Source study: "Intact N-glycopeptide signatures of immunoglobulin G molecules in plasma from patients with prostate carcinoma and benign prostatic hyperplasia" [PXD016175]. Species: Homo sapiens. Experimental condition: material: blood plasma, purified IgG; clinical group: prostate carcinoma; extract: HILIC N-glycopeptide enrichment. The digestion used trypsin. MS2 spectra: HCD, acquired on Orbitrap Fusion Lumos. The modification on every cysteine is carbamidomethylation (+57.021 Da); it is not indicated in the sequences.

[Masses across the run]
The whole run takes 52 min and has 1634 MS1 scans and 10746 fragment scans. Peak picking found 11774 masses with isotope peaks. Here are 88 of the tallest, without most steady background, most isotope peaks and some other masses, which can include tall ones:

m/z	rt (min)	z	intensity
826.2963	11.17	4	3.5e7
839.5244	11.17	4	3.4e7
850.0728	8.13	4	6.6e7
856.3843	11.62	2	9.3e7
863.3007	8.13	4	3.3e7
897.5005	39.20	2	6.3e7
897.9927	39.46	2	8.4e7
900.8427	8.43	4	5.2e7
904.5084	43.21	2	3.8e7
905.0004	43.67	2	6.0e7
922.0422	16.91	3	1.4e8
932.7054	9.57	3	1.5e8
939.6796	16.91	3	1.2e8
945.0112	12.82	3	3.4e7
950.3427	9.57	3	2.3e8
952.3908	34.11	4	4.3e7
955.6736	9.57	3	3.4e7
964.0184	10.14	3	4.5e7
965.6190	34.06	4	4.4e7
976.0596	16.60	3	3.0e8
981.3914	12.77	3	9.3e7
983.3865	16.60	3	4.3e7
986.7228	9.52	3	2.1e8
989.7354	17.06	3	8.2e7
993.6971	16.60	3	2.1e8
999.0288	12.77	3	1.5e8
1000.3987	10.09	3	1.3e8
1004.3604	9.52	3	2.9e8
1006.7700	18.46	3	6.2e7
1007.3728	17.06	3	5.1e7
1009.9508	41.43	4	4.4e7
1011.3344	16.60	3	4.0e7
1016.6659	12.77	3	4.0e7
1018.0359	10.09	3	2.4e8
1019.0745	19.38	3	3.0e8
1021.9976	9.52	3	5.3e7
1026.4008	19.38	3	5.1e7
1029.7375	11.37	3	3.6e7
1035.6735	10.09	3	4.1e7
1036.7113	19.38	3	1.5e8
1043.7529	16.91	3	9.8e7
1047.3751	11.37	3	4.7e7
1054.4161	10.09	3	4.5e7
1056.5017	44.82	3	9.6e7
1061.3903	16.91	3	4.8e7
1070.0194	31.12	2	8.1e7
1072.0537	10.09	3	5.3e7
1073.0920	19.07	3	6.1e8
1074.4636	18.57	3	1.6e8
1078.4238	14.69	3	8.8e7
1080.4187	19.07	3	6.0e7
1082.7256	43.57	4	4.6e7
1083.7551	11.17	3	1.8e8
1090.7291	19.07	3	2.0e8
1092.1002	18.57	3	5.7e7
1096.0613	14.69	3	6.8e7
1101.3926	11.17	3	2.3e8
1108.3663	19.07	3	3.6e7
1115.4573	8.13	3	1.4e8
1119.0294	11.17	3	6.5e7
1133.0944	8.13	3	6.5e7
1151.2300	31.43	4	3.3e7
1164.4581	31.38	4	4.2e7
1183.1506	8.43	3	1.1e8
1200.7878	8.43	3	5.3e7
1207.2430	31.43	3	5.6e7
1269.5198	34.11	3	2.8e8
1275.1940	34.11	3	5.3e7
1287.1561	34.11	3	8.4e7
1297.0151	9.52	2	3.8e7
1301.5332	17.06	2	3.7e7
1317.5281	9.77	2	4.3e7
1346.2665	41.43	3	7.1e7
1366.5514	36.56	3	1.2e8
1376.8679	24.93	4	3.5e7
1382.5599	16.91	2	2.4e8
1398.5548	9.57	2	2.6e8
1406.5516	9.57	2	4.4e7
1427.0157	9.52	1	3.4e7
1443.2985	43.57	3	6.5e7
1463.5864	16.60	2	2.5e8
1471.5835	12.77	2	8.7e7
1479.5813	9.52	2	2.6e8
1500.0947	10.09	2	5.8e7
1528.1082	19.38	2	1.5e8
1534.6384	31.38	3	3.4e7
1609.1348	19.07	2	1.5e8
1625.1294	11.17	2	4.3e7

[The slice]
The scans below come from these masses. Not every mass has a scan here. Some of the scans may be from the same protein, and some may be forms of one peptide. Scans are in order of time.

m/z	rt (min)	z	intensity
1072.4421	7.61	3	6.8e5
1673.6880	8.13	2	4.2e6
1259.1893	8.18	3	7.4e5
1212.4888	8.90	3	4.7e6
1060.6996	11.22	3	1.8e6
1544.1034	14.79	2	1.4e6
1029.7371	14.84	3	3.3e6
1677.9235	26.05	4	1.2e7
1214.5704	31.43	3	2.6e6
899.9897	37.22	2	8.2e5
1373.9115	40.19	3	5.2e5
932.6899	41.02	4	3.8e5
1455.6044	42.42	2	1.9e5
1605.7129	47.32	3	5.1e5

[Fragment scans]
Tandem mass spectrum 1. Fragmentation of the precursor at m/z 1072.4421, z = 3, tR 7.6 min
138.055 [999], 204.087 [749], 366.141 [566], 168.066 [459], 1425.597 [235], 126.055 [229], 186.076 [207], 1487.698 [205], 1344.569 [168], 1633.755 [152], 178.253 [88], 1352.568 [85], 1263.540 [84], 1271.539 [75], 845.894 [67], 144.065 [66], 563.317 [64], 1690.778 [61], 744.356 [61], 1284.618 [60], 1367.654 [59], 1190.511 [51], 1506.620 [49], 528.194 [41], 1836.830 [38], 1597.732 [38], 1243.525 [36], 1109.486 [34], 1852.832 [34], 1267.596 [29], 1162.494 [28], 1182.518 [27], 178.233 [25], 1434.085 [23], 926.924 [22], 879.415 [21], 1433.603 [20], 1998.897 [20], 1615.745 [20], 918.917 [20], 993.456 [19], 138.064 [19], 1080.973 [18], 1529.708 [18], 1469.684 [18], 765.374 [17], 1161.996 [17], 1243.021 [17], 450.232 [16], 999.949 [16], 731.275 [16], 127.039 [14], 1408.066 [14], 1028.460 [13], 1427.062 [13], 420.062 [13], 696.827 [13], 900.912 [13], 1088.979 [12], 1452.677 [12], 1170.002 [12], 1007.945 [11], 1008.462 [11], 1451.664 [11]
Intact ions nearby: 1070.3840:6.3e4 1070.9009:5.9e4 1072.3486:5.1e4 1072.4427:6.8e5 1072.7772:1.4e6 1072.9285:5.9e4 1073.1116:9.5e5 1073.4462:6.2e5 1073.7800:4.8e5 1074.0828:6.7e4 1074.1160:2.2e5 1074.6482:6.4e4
Fragment matches:
| m/z | ion |
|---|---|
| 138.055 | ox HexNAc fragment |
| 144.065 | ox HexNAc fragment |
| 168.066 | ox HexNAc-2H2O |
| 186.076 | ox HexNAc-H2O |
| 204.087 | ox HexNAc |
| 366.141 | ox HexHexNAc |
| 450.232 | y4+ |
| 528.194 | ox Hex2HexNAc |
| 563.317 | y5+ |
| 744.356 | Y1++ |
| 765.374 | y7+ |
| 845.894 | Y2++ |
| 879.415 | y8+ |
| 918.917 | Y2+Fuc++ |
| 926.924 | Y3++ |
| 993.456 | y9+ |
| 1007.945 | Y4++ |
| 1088.979 | Y5++ |
| 1284.618 | Y0+ |
| 1487.698 | Y1+ |
| 1633.755 | Y1+Fuc+ |
| 1690.778 | Y2+ |
| 1836.830 | Y2+Fuc+ |
| 1852.832 | Y3+ |
Proposed sequence: YKN(HexNAc4Hex6Fuc1)NSDISSTR, probability 0.90

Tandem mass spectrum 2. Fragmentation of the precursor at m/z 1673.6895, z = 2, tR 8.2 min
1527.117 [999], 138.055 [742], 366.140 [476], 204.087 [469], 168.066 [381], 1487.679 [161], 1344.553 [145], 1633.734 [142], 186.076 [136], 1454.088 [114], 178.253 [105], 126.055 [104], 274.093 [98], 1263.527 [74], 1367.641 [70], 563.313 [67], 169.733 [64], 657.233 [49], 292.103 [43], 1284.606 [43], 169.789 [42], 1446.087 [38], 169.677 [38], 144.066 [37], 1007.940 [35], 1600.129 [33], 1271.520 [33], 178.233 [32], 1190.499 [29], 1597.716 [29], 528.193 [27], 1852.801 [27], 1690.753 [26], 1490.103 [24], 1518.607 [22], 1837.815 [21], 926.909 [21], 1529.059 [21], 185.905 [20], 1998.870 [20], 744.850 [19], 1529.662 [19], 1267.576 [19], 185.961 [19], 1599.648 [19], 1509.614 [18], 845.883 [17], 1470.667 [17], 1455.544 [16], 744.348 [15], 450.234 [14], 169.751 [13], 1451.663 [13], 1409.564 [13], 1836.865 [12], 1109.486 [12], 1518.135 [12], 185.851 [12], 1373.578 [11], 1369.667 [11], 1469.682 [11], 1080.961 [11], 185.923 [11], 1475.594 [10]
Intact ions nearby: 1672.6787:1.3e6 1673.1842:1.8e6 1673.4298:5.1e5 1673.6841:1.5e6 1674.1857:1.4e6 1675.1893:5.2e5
Fragment matches:
| m/z | ion |
|---|---|
| 138.055 | ox HexNAc fragment |
| 144.066 | ox HexNAc fragment |
| 168.066 | ox HexNAc-2H2O |
| 186.076 | ox HexNAc-H2O |
| 204.087 | ox HexNAc |
| 274.093 | ox NeuAc-H2O |
| 292.103 | ox NeuAc |
| 366.140 | ox HexHexNAc |
| 450.234 | y4+ |
| 528.193 | ox Hex2HexNAc |
| 563.313 | y5+ |
| 657.233 | ox HexHexNAcNeuAc |
| 744.348 | Y1++ |
| 744.850 | Y1++ isotope |
| 845.883 | Y2++ |
| 926.909 | Y3++ |
| 1007.940 | Y4++ |
| 1284.606 | Y0+ |
| 1487.679 | Y1+ |
| 1633.734 | Y1+Fuc+ |
| 1690.753 | Y2+ |
| 1836.865 | Y2+Fuc+ |
| 1852.801 | Y3+ |
Proposed sequence: YKN(HexNAc4Hex5Fuc1NeuAc1)NSDISSTR as its M+2 isotope, probability 0.90

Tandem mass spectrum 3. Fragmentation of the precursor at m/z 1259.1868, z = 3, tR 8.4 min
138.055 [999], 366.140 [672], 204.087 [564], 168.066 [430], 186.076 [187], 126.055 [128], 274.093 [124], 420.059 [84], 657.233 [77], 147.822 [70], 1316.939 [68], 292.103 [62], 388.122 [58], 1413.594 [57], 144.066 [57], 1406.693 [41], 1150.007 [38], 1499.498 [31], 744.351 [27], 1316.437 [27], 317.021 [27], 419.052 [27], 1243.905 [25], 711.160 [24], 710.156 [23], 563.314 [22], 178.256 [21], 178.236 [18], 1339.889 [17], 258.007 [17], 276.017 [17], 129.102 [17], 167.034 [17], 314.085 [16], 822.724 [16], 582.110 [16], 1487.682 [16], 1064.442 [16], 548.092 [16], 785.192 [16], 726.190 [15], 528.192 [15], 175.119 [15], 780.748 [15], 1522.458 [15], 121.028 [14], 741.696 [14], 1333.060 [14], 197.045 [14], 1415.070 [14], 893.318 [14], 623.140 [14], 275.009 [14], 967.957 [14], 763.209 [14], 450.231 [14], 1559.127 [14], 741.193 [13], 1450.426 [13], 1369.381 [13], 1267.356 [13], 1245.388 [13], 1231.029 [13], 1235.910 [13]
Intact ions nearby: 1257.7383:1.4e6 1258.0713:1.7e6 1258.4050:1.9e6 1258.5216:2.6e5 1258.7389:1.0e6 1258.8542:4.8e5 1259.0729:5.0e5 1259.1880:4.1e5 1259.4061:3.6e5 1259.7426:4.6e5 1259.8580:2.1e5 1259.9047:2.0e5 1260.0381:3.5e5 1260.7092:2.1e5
Fragment matches: none made
Proposed sequence: unassigned

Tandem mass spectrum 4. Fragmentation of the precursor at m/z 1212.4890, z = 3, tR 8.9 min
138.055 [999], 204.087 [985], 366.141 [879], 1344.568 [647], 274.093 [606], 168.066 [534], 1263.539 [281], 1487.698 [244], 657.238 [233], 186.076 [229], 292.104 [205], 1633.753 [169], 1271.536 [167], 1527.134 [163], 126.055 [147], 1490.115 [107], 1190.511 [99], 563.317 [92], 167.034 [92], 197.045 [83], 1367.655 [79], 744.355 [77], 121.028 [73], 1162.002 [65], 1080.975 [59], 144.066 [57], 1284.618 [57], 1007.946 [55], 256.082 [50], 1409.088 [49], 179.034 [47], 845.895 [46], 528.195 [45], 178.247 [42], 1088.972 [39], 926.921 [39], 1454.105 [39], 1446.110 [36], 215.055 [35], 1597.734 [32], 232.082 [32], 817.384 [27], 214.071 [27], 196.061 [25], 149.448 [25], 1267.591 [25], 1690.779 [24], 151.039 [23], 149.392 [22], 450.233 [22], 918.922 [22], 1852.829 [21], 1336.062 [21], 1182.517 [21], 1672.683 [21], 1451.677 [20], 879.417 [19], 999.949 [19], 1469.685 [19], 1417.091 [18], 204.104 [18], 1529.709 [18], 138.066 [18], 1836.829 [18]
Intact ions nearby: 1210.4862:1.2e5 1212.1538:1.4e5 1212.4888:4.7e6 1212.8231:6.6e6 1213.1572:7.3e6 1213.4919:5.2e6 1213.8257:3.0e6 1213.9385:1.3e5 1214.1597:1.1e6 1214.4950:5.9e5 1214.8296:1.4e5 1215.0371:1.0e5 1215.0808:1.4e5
Fragment matches:
| m/z | ion |
|---|---|
| 138.055 | ox HexNAc fragment |
| 144.066 | ox HexNAc fragment |
| 168.066 | ox HexNAc-2H2O |
| 186.076 | ox HexNAc-H2O |
| 204.087 | ox HexNAc |
| 274.093 | ox NeuAc-H2O |
| 292.104 | ox NeuAc |
| 366.141 | ox HexHexNAc |
| 450.233 | y4+ |
| 528.195 | ox Hex2HexNAc |
| 563.317 | y5+ |
| 657.238 | ox HexHexNAcNeuAc |
| 744.355 | Y1++ |
| 817.384 | b7-H2O+ |
| 845.895 | Y2++ |
| 879.417 | y8+ |
| 918.922 | Y2+Fuc++ |
| 926.921 | Y3++ |
| 1007.946 | Y4++ |
| 1088.972 | Y5++ |
| 1284.618 | Y0+ |
| 1487.698 | Y1+ |
| 1633.753 | Y1+Fuc+ |
| 1690.779 | Y2+ |
| 1836.829 | Y2+Fuc+ |
| 1852.829 | Y3+ |
Proposed sequence: YKN(HexNAc4Hex5Fuc1NeuAc2)NSDISSTR, probability 0.90

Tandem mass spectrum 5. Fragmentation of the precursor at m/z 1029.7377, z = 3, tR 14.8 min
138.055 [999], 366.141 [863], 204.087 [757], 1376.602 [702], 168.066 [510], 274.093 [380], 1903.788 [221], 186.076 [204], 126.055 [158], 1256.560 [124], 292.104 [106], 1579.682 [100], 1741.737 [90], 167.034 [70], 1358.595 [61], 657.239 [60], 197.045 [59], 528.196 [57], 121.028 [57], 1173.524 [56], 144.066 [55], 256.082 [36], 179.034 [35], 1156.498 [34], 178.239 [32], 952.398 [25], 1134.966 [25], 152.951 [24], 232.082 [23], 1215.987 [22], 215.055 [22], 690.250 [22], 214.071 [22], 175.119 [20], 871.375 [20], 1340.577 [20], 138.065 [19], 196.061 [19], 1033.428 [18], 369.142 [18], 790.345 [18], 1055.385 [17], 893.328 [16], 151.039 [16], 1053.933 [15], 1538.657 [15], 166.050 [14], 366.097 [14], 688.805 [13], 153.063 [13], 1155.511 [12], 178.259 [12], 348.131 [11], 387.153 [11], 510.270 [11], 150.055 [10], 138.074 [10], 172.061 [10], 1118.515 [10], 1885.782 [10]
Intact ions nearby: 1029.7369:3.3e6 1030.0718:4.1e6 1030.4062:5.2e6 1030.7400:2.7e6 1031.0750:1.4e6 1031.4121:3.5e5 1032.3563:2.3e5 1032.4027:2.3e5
Fragment matches:
| m/z | ion |
|---|---|
| 138.055 | ox HexNAc fragment |
| 144.066 | ox HexNAc fragment |
| 168.066 | ox HexNAc-2H2O |
| 175.119 | y1+ |
| 186.076 | ox HexNAc-H2O |
| 204.087 | ox HexNAc |
| 274.093 | ox NeuAc-H2O |
| 292.104 | ox NeuAc |
| 366.141 | ox HexHexNAc |
| 369.142 | b3-H2O+ |
| 387.153 | b3+ |
| 510.270 | y4+ |
| 528.196 | ox Hex2HexNAc |
| 657.239 | ox HexHexNAcNeuAc |
| 688.805 | Y1++ |
| 790.345 | Y2++ |
| 871.375 | Y3++ |
| 952.398 | Y4++ |
| 1033.428 | Y5++ |
| 1173.524 | Y0+ |
| 1376.602 | Y1+ |
| 1579.682 | Y2+ |
| 1741.737 | Y3+ |
| 1903.788 | Y4+ |
Proposed sequence: EEQYN(HexNAc4Hex5NeuAc1)STFR, probability 0.90

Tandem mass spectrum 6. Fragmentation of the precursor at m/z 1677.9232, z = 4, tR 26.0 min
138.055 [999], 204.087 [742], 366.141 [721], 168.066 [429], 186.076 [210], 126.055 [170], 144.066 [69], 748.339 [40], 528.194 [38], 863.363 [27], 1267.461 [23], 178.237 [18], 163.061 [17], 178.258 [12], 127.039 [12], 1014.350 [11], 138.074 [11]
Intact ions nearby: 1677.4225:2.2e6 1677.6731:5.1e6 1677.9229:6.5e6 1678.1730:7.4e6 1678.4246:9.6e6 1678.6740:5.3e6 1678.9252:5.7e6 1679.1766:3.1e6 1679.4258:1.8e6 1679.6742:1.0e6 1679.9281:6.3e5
Fragment matches: none made
Proposed sequence: no confident match

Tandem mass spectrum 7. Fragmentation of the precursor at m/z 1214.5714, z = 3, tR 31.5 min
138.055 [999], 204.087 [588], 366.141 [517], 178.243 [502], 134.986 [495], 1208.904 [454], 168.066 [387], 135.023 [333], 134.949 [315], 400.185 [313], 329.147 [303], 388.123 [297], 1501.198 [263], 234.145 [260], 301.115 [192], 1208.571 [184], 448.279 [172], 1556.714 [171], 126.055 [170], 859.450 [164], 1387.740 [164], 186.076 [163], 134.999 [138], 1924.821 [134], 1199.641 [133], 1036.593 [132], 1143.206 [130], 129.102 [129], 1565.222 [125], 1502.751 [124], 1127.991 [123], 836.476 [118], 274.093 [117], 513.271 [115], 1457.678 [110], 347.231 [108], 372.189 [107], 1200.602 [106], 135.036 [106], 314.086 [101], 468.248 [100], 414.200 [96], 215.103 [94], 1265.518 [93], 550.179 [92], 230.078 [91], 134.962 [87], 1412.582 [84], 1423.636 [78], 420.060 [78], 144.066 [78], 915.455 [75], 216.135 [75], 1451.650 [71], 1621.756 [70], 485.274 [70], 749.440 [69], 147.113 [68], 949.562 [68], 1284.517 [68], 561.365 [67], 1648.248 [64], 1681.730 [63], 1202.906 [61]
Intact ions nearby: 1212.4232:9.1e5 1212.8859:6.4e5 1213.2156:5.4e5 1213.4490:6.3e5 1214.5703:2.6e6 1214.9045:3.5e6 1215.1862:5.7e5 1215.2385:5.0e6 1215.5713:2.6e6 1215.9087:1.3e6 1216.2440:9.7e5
Fragment matches:
| m/z | ion |
|---|---|
| 129.102 | y1-H2O+ |
| 147.113 | y1+ |
| 215.103 | b2+ |
| 216.135 | y2-H2O+ |
| 234.145 | y2+ |
| 301.115 | int(DNA) |
| 329.147 | b3+ |
| 347.231 | y3+ |
| 372.189 | a4+ |
| 400.185 | b4+ |
| 414.200 | int(DNAL) |
| 448.279 | y4+ |
| 485.274 | a5+ |
| 513.271 | b5+ |
| 561.365 | y5+ |
| 749.440 | y7+ |
| 836.476 | y8+ |
| 859.450 | y16++ |
| 949.562 | y9+ |
| 1036.593 | y10+ |
| 1127.991 | b21++ |
| 1143.206 | y32+++ |
| 1208.571 | precursor-H2O+++ |
| 1208.904 | precursor-NH3+++ |
| 1387.740 | y13+ |
| 1451.650 | b14+ |
| 1457.678 | y27++ |
| 1501.198 | y28++ |
| 1502.751 | y14+ |
| 1556.714 | y29-NH3++ |
| 1565.222 | y29++ |
| 1621.756 | y30++ |
| 1648.248 | b31++ |
| 1681.730 | b16+ |
| 1924.821 | b18+ |
Proposed sequence: VDNALQSGNSQESVTEQDSKDSTYSLSSTLTLSK + a sodium ion in place of a proton (+21.982 Da) (site open), probability 0.90

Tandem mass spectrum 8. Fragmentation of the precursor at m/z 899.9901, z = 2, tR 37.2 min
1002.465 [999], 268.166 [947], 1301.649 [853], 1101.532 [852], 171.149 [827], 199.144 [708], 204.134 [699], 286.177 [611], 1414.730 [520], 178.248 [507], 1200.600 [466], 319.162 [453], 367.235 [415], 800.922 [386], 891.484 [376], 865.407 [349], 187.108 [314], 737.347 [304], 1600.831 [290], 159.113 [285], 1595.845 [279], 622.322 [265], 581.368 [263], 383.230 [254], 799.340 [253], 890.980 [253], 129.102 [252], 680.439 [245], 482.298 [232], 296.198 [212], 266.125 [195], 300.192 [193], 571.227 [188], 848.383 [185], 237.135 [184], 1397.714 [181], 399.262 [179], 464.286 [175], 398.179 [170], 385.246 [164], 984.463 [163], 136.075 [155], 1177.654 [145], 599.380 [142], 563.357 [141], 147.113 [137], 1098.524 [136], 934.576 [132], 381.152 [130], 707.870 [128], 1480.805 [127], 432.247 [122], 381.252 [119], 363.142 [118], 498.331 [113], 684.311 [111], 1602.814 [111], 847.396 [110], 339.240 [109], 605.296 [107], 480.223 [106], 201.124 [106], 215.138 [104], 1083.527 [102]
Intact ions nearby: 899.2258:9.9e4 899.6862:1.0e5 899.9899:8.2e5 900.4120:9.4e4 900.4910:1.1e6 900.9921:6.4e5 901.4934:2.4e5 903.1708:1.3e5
Fragment matches:
| m/z | ion |
|---|---|
| 129.102 | y1-H2O+ |
| 147.113 | y1+ |
| 171.149 | a2+ |
| 199.144 | b2+ |
| 268.166 | b3-H2O+ |
| 286.177 | b3+ |
| 300.192 | int(VSL) |
| 367.235 | int(PAVV) |
| 381.252 | b4-H2O+ |
| 399.262 | b4+ |
| 680.439 | b7+ |
| 800.922 | y15++ |
| 890.980 | precursor-H2O++ |
| 891.484 | precursor-NH3++ |
| 1002.465 | y9-H2O+ |
| 1101.532 | y10-H2O+ |
| 1600.831 | y15+ |
Proposed sequence: VVSLIPAVVSGNCQDLK, probability 0.90

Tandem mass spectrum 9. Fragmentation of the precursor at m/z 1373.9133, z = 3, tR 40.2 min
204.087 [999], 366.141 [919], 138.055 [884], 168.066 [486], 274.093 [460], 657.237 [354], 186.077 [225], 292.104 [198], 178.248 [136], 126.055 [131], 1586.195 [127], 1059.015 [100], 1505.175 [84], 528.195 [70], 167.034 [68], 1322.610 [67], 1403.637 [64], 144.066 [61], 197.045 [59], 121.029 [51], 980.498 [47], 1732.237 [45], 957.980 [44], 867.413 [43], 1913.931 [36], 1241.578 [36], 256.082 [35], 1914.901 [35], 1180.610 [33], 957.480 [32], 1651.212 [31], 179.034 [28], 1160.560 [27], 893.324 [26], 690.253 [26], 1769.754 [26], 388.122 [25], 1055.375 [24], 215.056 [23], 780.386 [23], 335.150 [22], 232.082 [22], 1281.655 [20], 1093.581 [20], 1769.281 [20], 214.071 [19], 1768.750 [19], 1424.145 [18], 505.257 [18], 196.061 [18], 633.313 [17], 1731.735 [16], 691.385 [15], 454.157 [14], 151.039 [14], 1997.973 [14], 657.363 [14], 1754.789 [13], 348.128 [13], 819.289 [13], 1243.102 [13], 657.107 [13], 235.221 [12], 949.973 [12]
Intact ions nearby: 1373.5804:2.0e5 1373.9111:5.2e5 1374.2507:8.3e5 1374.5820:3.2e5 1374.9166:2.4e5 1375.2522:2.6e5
Fragment matches:
| m/z | ion |
|---|---|
| 138.055 | ox HexNAc fragment |
| 144.066 | ox HexNAc fragment |
| 168.066 | ox HexNAc-2H2O |
| 186.077 | ox HexNAc-H2O |
| 204.087 | ox HexNAc |
| 274.093 | ox NeuAc-H2O |
| 292.104 | ox NeuAc |
| 335.150 | y2+ |
| 366.141 | ox HexHexNAc |
| 505.257 | y4+ |
| 528.195 | ox Hex2HexNAc |
| 633.313 | y5+ |
| 657.237 | ox HexHexNAcNeuAc |
| 780.386 | y6+ |
| 867.413 | y7+ |
| 957.480 | Y0++ |
| 957.980 | Y0++ isotope |
| 980.498 | y8+ |
| 1059.015 | Y1++ |
| 1093.581 | y9+ |
| 1160.560 | Y2++ |
| 1180.610 | y10+ |
| 1241.578 | Y3++ |
| 1281.655 | b12+ |
| 1322.610 | Y4++ |
| 1403.637 | Y5++ |
| 1913.931 | Y0+ |
Proposed sequence: LGYNAN(HexNAc4Hex5NeuAc2)TSILSFQAVCR as its M+1 isotope, probability 0.90

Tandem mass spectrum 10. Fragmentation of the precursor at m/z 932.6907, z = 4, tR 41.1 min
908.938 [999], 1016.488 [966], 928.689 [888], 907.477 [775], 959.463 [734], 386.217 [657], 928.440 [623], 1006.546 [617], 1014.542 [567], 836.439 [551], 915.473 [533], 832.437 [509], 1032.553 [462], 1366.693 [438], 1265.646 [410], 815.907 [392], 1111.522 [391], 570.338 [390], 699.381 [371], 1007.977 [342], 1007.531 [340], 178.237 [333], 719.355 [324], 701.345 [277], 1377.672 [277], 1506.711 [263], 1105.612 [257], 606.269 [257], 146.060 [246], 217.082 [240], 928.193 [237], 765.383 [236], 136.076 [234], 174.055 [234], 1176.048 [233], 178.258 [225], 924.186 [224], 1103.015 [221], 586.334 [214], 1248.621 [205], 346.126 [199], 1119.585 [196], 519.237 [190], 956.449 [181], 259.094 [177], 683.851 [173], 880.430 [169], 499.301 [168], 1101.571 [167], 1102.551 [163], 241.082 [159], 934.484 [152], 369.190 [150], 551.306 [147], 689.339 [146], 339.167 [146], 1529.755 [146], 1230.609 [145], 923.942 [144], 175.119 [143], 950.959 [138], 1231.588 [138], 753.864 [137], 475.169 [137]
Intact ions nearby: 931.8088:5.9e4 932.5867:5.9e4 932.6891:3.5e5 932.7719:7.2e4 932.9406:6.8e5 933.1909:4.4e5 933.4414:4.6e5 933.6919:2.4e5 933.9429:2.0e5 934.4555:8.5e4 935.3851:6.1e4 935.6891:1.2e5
Fragment matches:
| m/z | ion |
|---|---|
| 136.076 | imm(Y) |
| 175.119 | y1+ |
| 217.082 | int(SE) |
| 241.082 | int(EE-H2O) |
| 259.094 | int(EE) |
| 346.126 | int(SEE) |
| 369.190 | y3-NH3+ |
| 386.217 | y3+ |
| 475.169 | int(SEEE) |
| 499.301 | y4+ |
| 519.237 | b4+ |
| 570.338 | y5+ |
| 606.269 | b5+ |
| 683.851 | y12++ |
| 689.339 | b12++ |
| 699.381 | y6+ |
| 701.345 | b6-H2O+ |
| 719.355 | b6+ |
| 753.864 | b13++ |
| 765.383 | y13++ |
| 815.907 | y14++ |
| 832.437 | b7+ |
| 836.439 | y7+ |
| 880.430 | y15++ |
| 907.477 | y8+ |
| 908.938 | y16++ |
| 915.473 | b8-H2O+ |
| 928.193 | precursor-H2O++++ |
| 928.440 | precursor-NH3++++ |
| 928.689 | precursor-NH3++++ isotope |
| 956.449 | b16++ |
| 959.463 | y17++ |
| 1006.546 | y9+ |
| 1007.977 | y18-NH3++ |
| 1014.542 | b9-H2O+ |
| 1016.488 | y18++ |
| 1032.553 | b9+ |
| 1101.571 | b10-H2O+ |
| 1103.015 | y19-NH3++ |
| 1105.612 | y10+ |
| 1111.522 | y19++ |
| 1119.585 | b10+ |
| 1176.048 | y20++ |
| 1230.609 | b11-H2O+ |
| 1248.621 | b11+ |
| 1265.646 | y11+ |
| 1366.693 | y12+ |
| 1377.672 | b12+ |
| 1506.711 | b13+ |
| 1529.755 | y13+ |
Proposed sequence: YFAHSILTVSEEEW(kyn)NTGETYTCVVAHEALPNR, probability 0.90

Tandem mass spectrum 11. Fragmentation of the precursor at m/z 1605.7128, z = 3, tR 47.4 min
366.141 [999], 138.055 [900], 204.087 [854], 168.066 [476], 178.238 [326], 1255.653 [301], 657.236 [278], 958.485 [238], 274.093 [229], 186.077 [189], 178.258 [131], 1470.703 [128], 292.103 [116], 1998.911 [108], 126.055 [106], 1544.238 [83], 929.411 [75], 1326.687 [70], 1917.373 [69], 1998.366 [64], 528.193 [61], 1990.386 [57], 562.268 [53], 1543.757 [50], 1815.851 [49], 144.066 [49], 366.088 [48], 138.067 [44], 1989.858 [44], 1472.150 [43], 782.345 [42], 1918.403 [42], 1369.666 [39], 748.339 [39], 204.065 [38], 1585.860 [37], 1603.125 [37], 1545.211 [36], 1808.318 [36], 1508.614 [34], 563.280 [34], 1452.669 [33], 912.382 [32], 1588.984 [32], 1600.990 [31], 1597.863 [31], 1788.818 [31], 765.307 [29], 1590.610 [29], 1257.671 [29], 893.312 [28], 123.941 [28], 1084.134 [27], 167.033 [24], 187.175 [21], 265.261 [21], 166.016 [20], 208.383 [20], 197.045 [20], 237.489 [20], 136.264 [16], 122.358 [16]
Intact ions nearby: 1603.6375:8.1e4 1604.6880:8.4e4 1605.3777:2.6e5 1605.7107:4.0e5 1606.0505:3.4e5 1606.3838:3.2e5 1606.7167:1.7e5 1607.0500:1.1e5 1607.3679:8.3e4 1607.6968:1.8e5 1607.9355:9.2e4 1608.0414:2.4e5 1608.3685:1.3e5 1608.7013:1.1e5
Fragment matches:
| m/z | ion |
|---|---|
| 138.055 | ox HexNAc fragment |
| 144.066 | ox HexNAc fragment |
| 168.066 | ox HexNAc-2H2O |
| 186.077 | ox HexNAc-H2O |
| 204.087 | ox HexNAc |
| 366.141 | ox HexHexNAc |
| 528.193 | ox Hex2HexNAc |
| 562.268 | y5+ |
| 748.339 | y6+ |
| 765.307 | b7-NH3+ |
| 782.345 | b7+ |
| 912.382 | b8-NH3+ |
| 929.411 | b8+ |
| 958.485 | y8+ |
| 1255.653 | y11+ |
| 1326.687 | y12+ |
| 1470.703 | Y1++ |
| 1543.757 | Y1+Fuc++ |
| 1597.863 | y15+ |
Proposed sequence: NPNNDQVFPNGTLAPSIPIWGGSWR plus an N-glycan near 2077 Da; its composition is open, taking the precursor as the M+1 isotope peak, probability 0.90

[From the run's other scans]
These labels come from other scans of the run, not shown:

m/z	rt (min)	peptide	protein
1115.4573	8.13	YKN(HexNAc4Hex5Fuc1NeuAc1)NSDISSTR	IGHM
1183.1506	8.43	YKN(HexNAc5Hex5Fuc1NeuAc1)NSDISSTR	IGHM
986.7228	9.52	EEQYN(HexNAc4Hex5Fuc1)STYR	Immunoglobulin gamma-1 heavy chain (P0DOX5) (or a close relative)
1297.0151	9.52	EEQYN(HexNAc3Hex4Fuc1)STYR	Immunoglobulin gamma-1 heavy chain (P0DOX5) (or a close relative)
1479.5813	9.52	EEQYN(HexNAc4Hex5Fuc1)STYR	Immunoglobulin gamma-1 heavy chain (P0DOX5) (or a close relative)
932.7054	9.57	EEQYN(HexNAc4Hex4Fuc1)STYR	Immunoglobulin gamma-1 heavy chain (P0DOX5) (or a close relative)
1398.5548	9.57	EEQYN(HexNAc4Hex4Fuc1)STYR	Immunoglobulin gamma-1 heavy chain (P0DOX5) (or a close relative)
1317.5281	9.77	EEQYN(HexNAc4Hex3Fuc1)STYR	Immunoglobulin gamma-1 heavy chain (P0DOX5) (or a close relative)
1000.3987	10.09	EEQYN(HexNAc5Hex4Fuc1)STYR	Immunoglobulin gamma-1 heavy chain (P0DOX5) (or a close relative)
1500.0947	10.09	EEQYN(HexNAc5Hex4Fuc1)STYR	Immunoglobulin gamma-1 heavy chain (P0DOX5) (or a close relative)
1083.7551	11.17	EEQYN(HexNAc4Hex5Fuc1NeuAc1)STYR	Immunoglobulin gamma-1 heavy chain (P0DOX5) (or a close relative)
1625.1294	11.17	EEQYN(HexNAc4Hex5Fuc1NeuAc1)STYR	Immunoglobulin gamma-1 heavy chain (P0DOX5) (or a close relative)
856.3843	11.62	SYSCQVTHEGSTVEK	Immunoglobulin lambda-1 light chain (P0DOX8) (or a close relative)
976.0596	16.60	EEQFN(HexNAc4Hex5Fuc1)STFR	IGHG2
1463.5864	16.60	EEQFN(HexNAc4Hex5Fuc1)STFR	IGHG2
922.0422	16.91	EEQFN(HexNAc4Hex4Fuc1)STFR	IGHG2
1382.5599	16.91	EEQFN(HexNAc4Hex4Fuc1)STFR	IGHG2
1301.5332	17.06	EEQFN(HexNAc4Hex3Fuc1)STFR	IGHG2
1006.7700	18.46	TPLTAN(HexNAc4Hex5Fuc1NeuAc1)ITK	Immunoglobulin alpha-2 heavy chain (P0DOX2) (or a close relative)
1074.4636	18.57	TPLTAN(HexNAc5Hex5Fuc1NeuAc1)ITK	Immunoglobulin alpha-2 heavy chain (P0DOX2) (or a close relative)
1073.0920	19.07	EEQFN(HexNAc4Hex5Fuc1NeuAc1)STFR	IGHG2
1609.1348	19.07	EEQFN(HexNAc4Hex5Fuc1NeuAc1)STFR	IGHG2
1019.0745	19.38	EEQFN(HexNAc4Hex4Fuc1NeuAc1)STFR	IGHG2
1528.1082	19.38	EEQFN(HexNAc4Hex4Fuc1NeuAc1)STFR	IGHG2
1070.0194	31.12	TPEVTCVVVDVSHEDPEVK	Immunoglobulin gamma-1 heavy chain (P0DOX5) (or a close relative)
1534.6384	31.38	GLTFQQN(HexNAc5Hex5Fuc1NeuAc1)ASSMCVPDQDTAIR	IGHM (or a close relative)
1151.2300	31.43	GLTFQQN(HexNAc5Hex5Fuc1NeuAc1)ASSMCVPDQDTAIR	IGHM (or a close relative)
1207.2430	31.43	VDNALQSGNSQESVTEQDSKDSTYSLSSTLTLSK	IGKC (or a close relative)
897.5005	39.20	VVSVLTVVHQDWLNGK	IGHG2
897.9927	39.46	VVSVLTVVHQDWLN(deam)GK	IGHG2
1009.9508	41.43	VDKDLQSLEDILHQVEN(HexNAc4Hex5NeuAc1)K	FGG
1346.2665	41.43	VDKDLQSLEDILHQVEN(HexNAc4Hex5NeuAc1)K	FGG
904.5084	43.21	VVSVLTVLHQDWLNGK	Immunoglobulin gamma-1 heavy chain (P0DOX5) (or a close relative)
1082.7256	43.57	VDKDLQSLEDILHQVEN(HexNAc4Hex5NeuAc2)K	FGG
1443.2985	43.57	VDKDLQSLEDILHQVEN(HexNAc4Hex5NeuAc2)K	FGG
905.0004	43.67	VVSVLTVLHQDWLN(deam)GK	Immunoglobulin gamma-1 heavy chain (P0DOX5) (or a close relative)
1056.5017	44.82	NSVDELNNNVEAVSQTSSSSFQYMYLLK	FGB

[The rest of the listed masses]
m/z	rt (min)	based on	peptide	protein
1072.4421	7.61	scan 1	YKN(HexNAc4Hex6Fuc1)NSDISSTR	IGHM
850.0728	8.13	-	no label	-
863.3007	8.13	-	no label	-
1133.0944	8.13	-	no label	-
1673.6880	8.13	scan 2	YKN(HexNAc4Hex5Fuc1NeuAc1)NSDISSTR as its M+2 isotope	IGHM
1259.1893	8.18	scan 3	no label	-
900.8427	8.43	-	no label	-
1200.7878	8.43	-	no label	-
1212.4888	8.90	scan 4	YKN(HexNAc4Hex5Fuc1NeuAc2)NSDISSTR	IGHM
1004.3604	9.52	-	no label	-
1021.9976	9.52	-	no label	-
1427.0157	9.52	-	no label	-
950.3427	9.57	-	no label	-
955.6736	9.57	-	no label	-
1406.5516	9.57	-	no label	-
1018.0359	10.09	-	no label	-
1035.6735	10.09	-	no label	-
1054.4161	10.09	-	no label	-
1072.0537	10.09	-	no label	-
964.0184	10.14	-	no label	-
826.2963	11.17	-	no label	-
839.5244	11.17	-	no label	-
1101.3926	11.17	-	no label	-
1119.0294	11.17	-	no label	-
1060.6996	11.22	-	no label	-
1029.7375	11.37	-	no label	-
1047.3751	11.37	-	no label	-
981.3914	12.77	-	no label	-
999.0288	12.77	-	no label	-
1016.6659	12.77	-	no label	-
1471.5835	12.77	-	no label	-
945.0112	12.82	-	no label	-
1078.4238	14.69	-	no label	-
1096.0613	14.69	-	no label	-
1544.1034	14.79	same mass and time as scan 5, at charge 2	EEQYN(HexNAc4Hex5NeuAc1)STFR	IGHG3
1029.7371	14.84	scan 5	EEQYN(HexNAc4Hex5NeuAc1)STFR	IGHG3
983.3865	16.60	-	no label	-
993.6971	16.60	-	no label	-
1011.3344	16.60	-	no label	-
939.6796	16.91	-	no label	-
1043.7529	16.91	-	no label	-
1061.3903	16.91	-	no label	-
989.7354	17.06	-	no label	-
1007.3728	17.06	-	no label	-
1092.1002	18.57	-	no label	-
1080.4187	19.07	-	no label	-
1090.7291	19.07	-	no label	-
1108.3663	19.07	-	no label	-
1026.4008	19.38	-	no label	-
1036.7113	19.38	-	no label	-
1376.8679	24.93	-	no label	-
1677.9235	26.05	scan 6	no label	-
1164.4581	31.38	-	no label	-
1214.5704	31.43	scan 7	VDNALQSGNSQESVTEQDSKDSTYSLSSTLTLSK with a sodium ion in place of a proton (+21.982 Da); the site is not settled	IGKC (or a close relative)
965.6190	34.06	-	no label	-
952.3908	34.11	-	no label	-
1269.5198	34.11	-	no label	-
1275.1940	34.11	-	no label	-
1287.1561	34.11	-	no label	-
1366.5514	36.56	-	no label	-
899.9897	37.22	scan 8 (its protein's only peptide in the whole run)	VVSLIPAVVSGNCQDLK	CNEP1R1 (rests on one peptide)
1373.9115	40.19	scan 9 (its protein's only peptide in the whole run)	LGYNAN(HexNAc4Hex5NeuAc2)TSILSFQAVCR as its M+1 isotope	CFHR3 (rests on one peptide)
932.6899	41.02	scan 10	YFAHSILTVSEEEW(kyn)NTGETYTCVVAHEALPNR	IGHM
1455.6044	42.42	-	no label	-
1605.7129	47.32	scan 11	NPNNDQVFPNGTLAPSIPIWGGSWR, glycosylated (about 2077 Da of glycan, composition uncertain), taking the precursor as the M+1 isotope peak	FCGBP

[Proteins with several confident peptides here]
- Scans 1, 2, 4 and 10: 2 peptides of Immunoglobulin heavy constant mu (IGHM, P01871). These scans cover residues 44-54 and 392-423 of its 474 residues.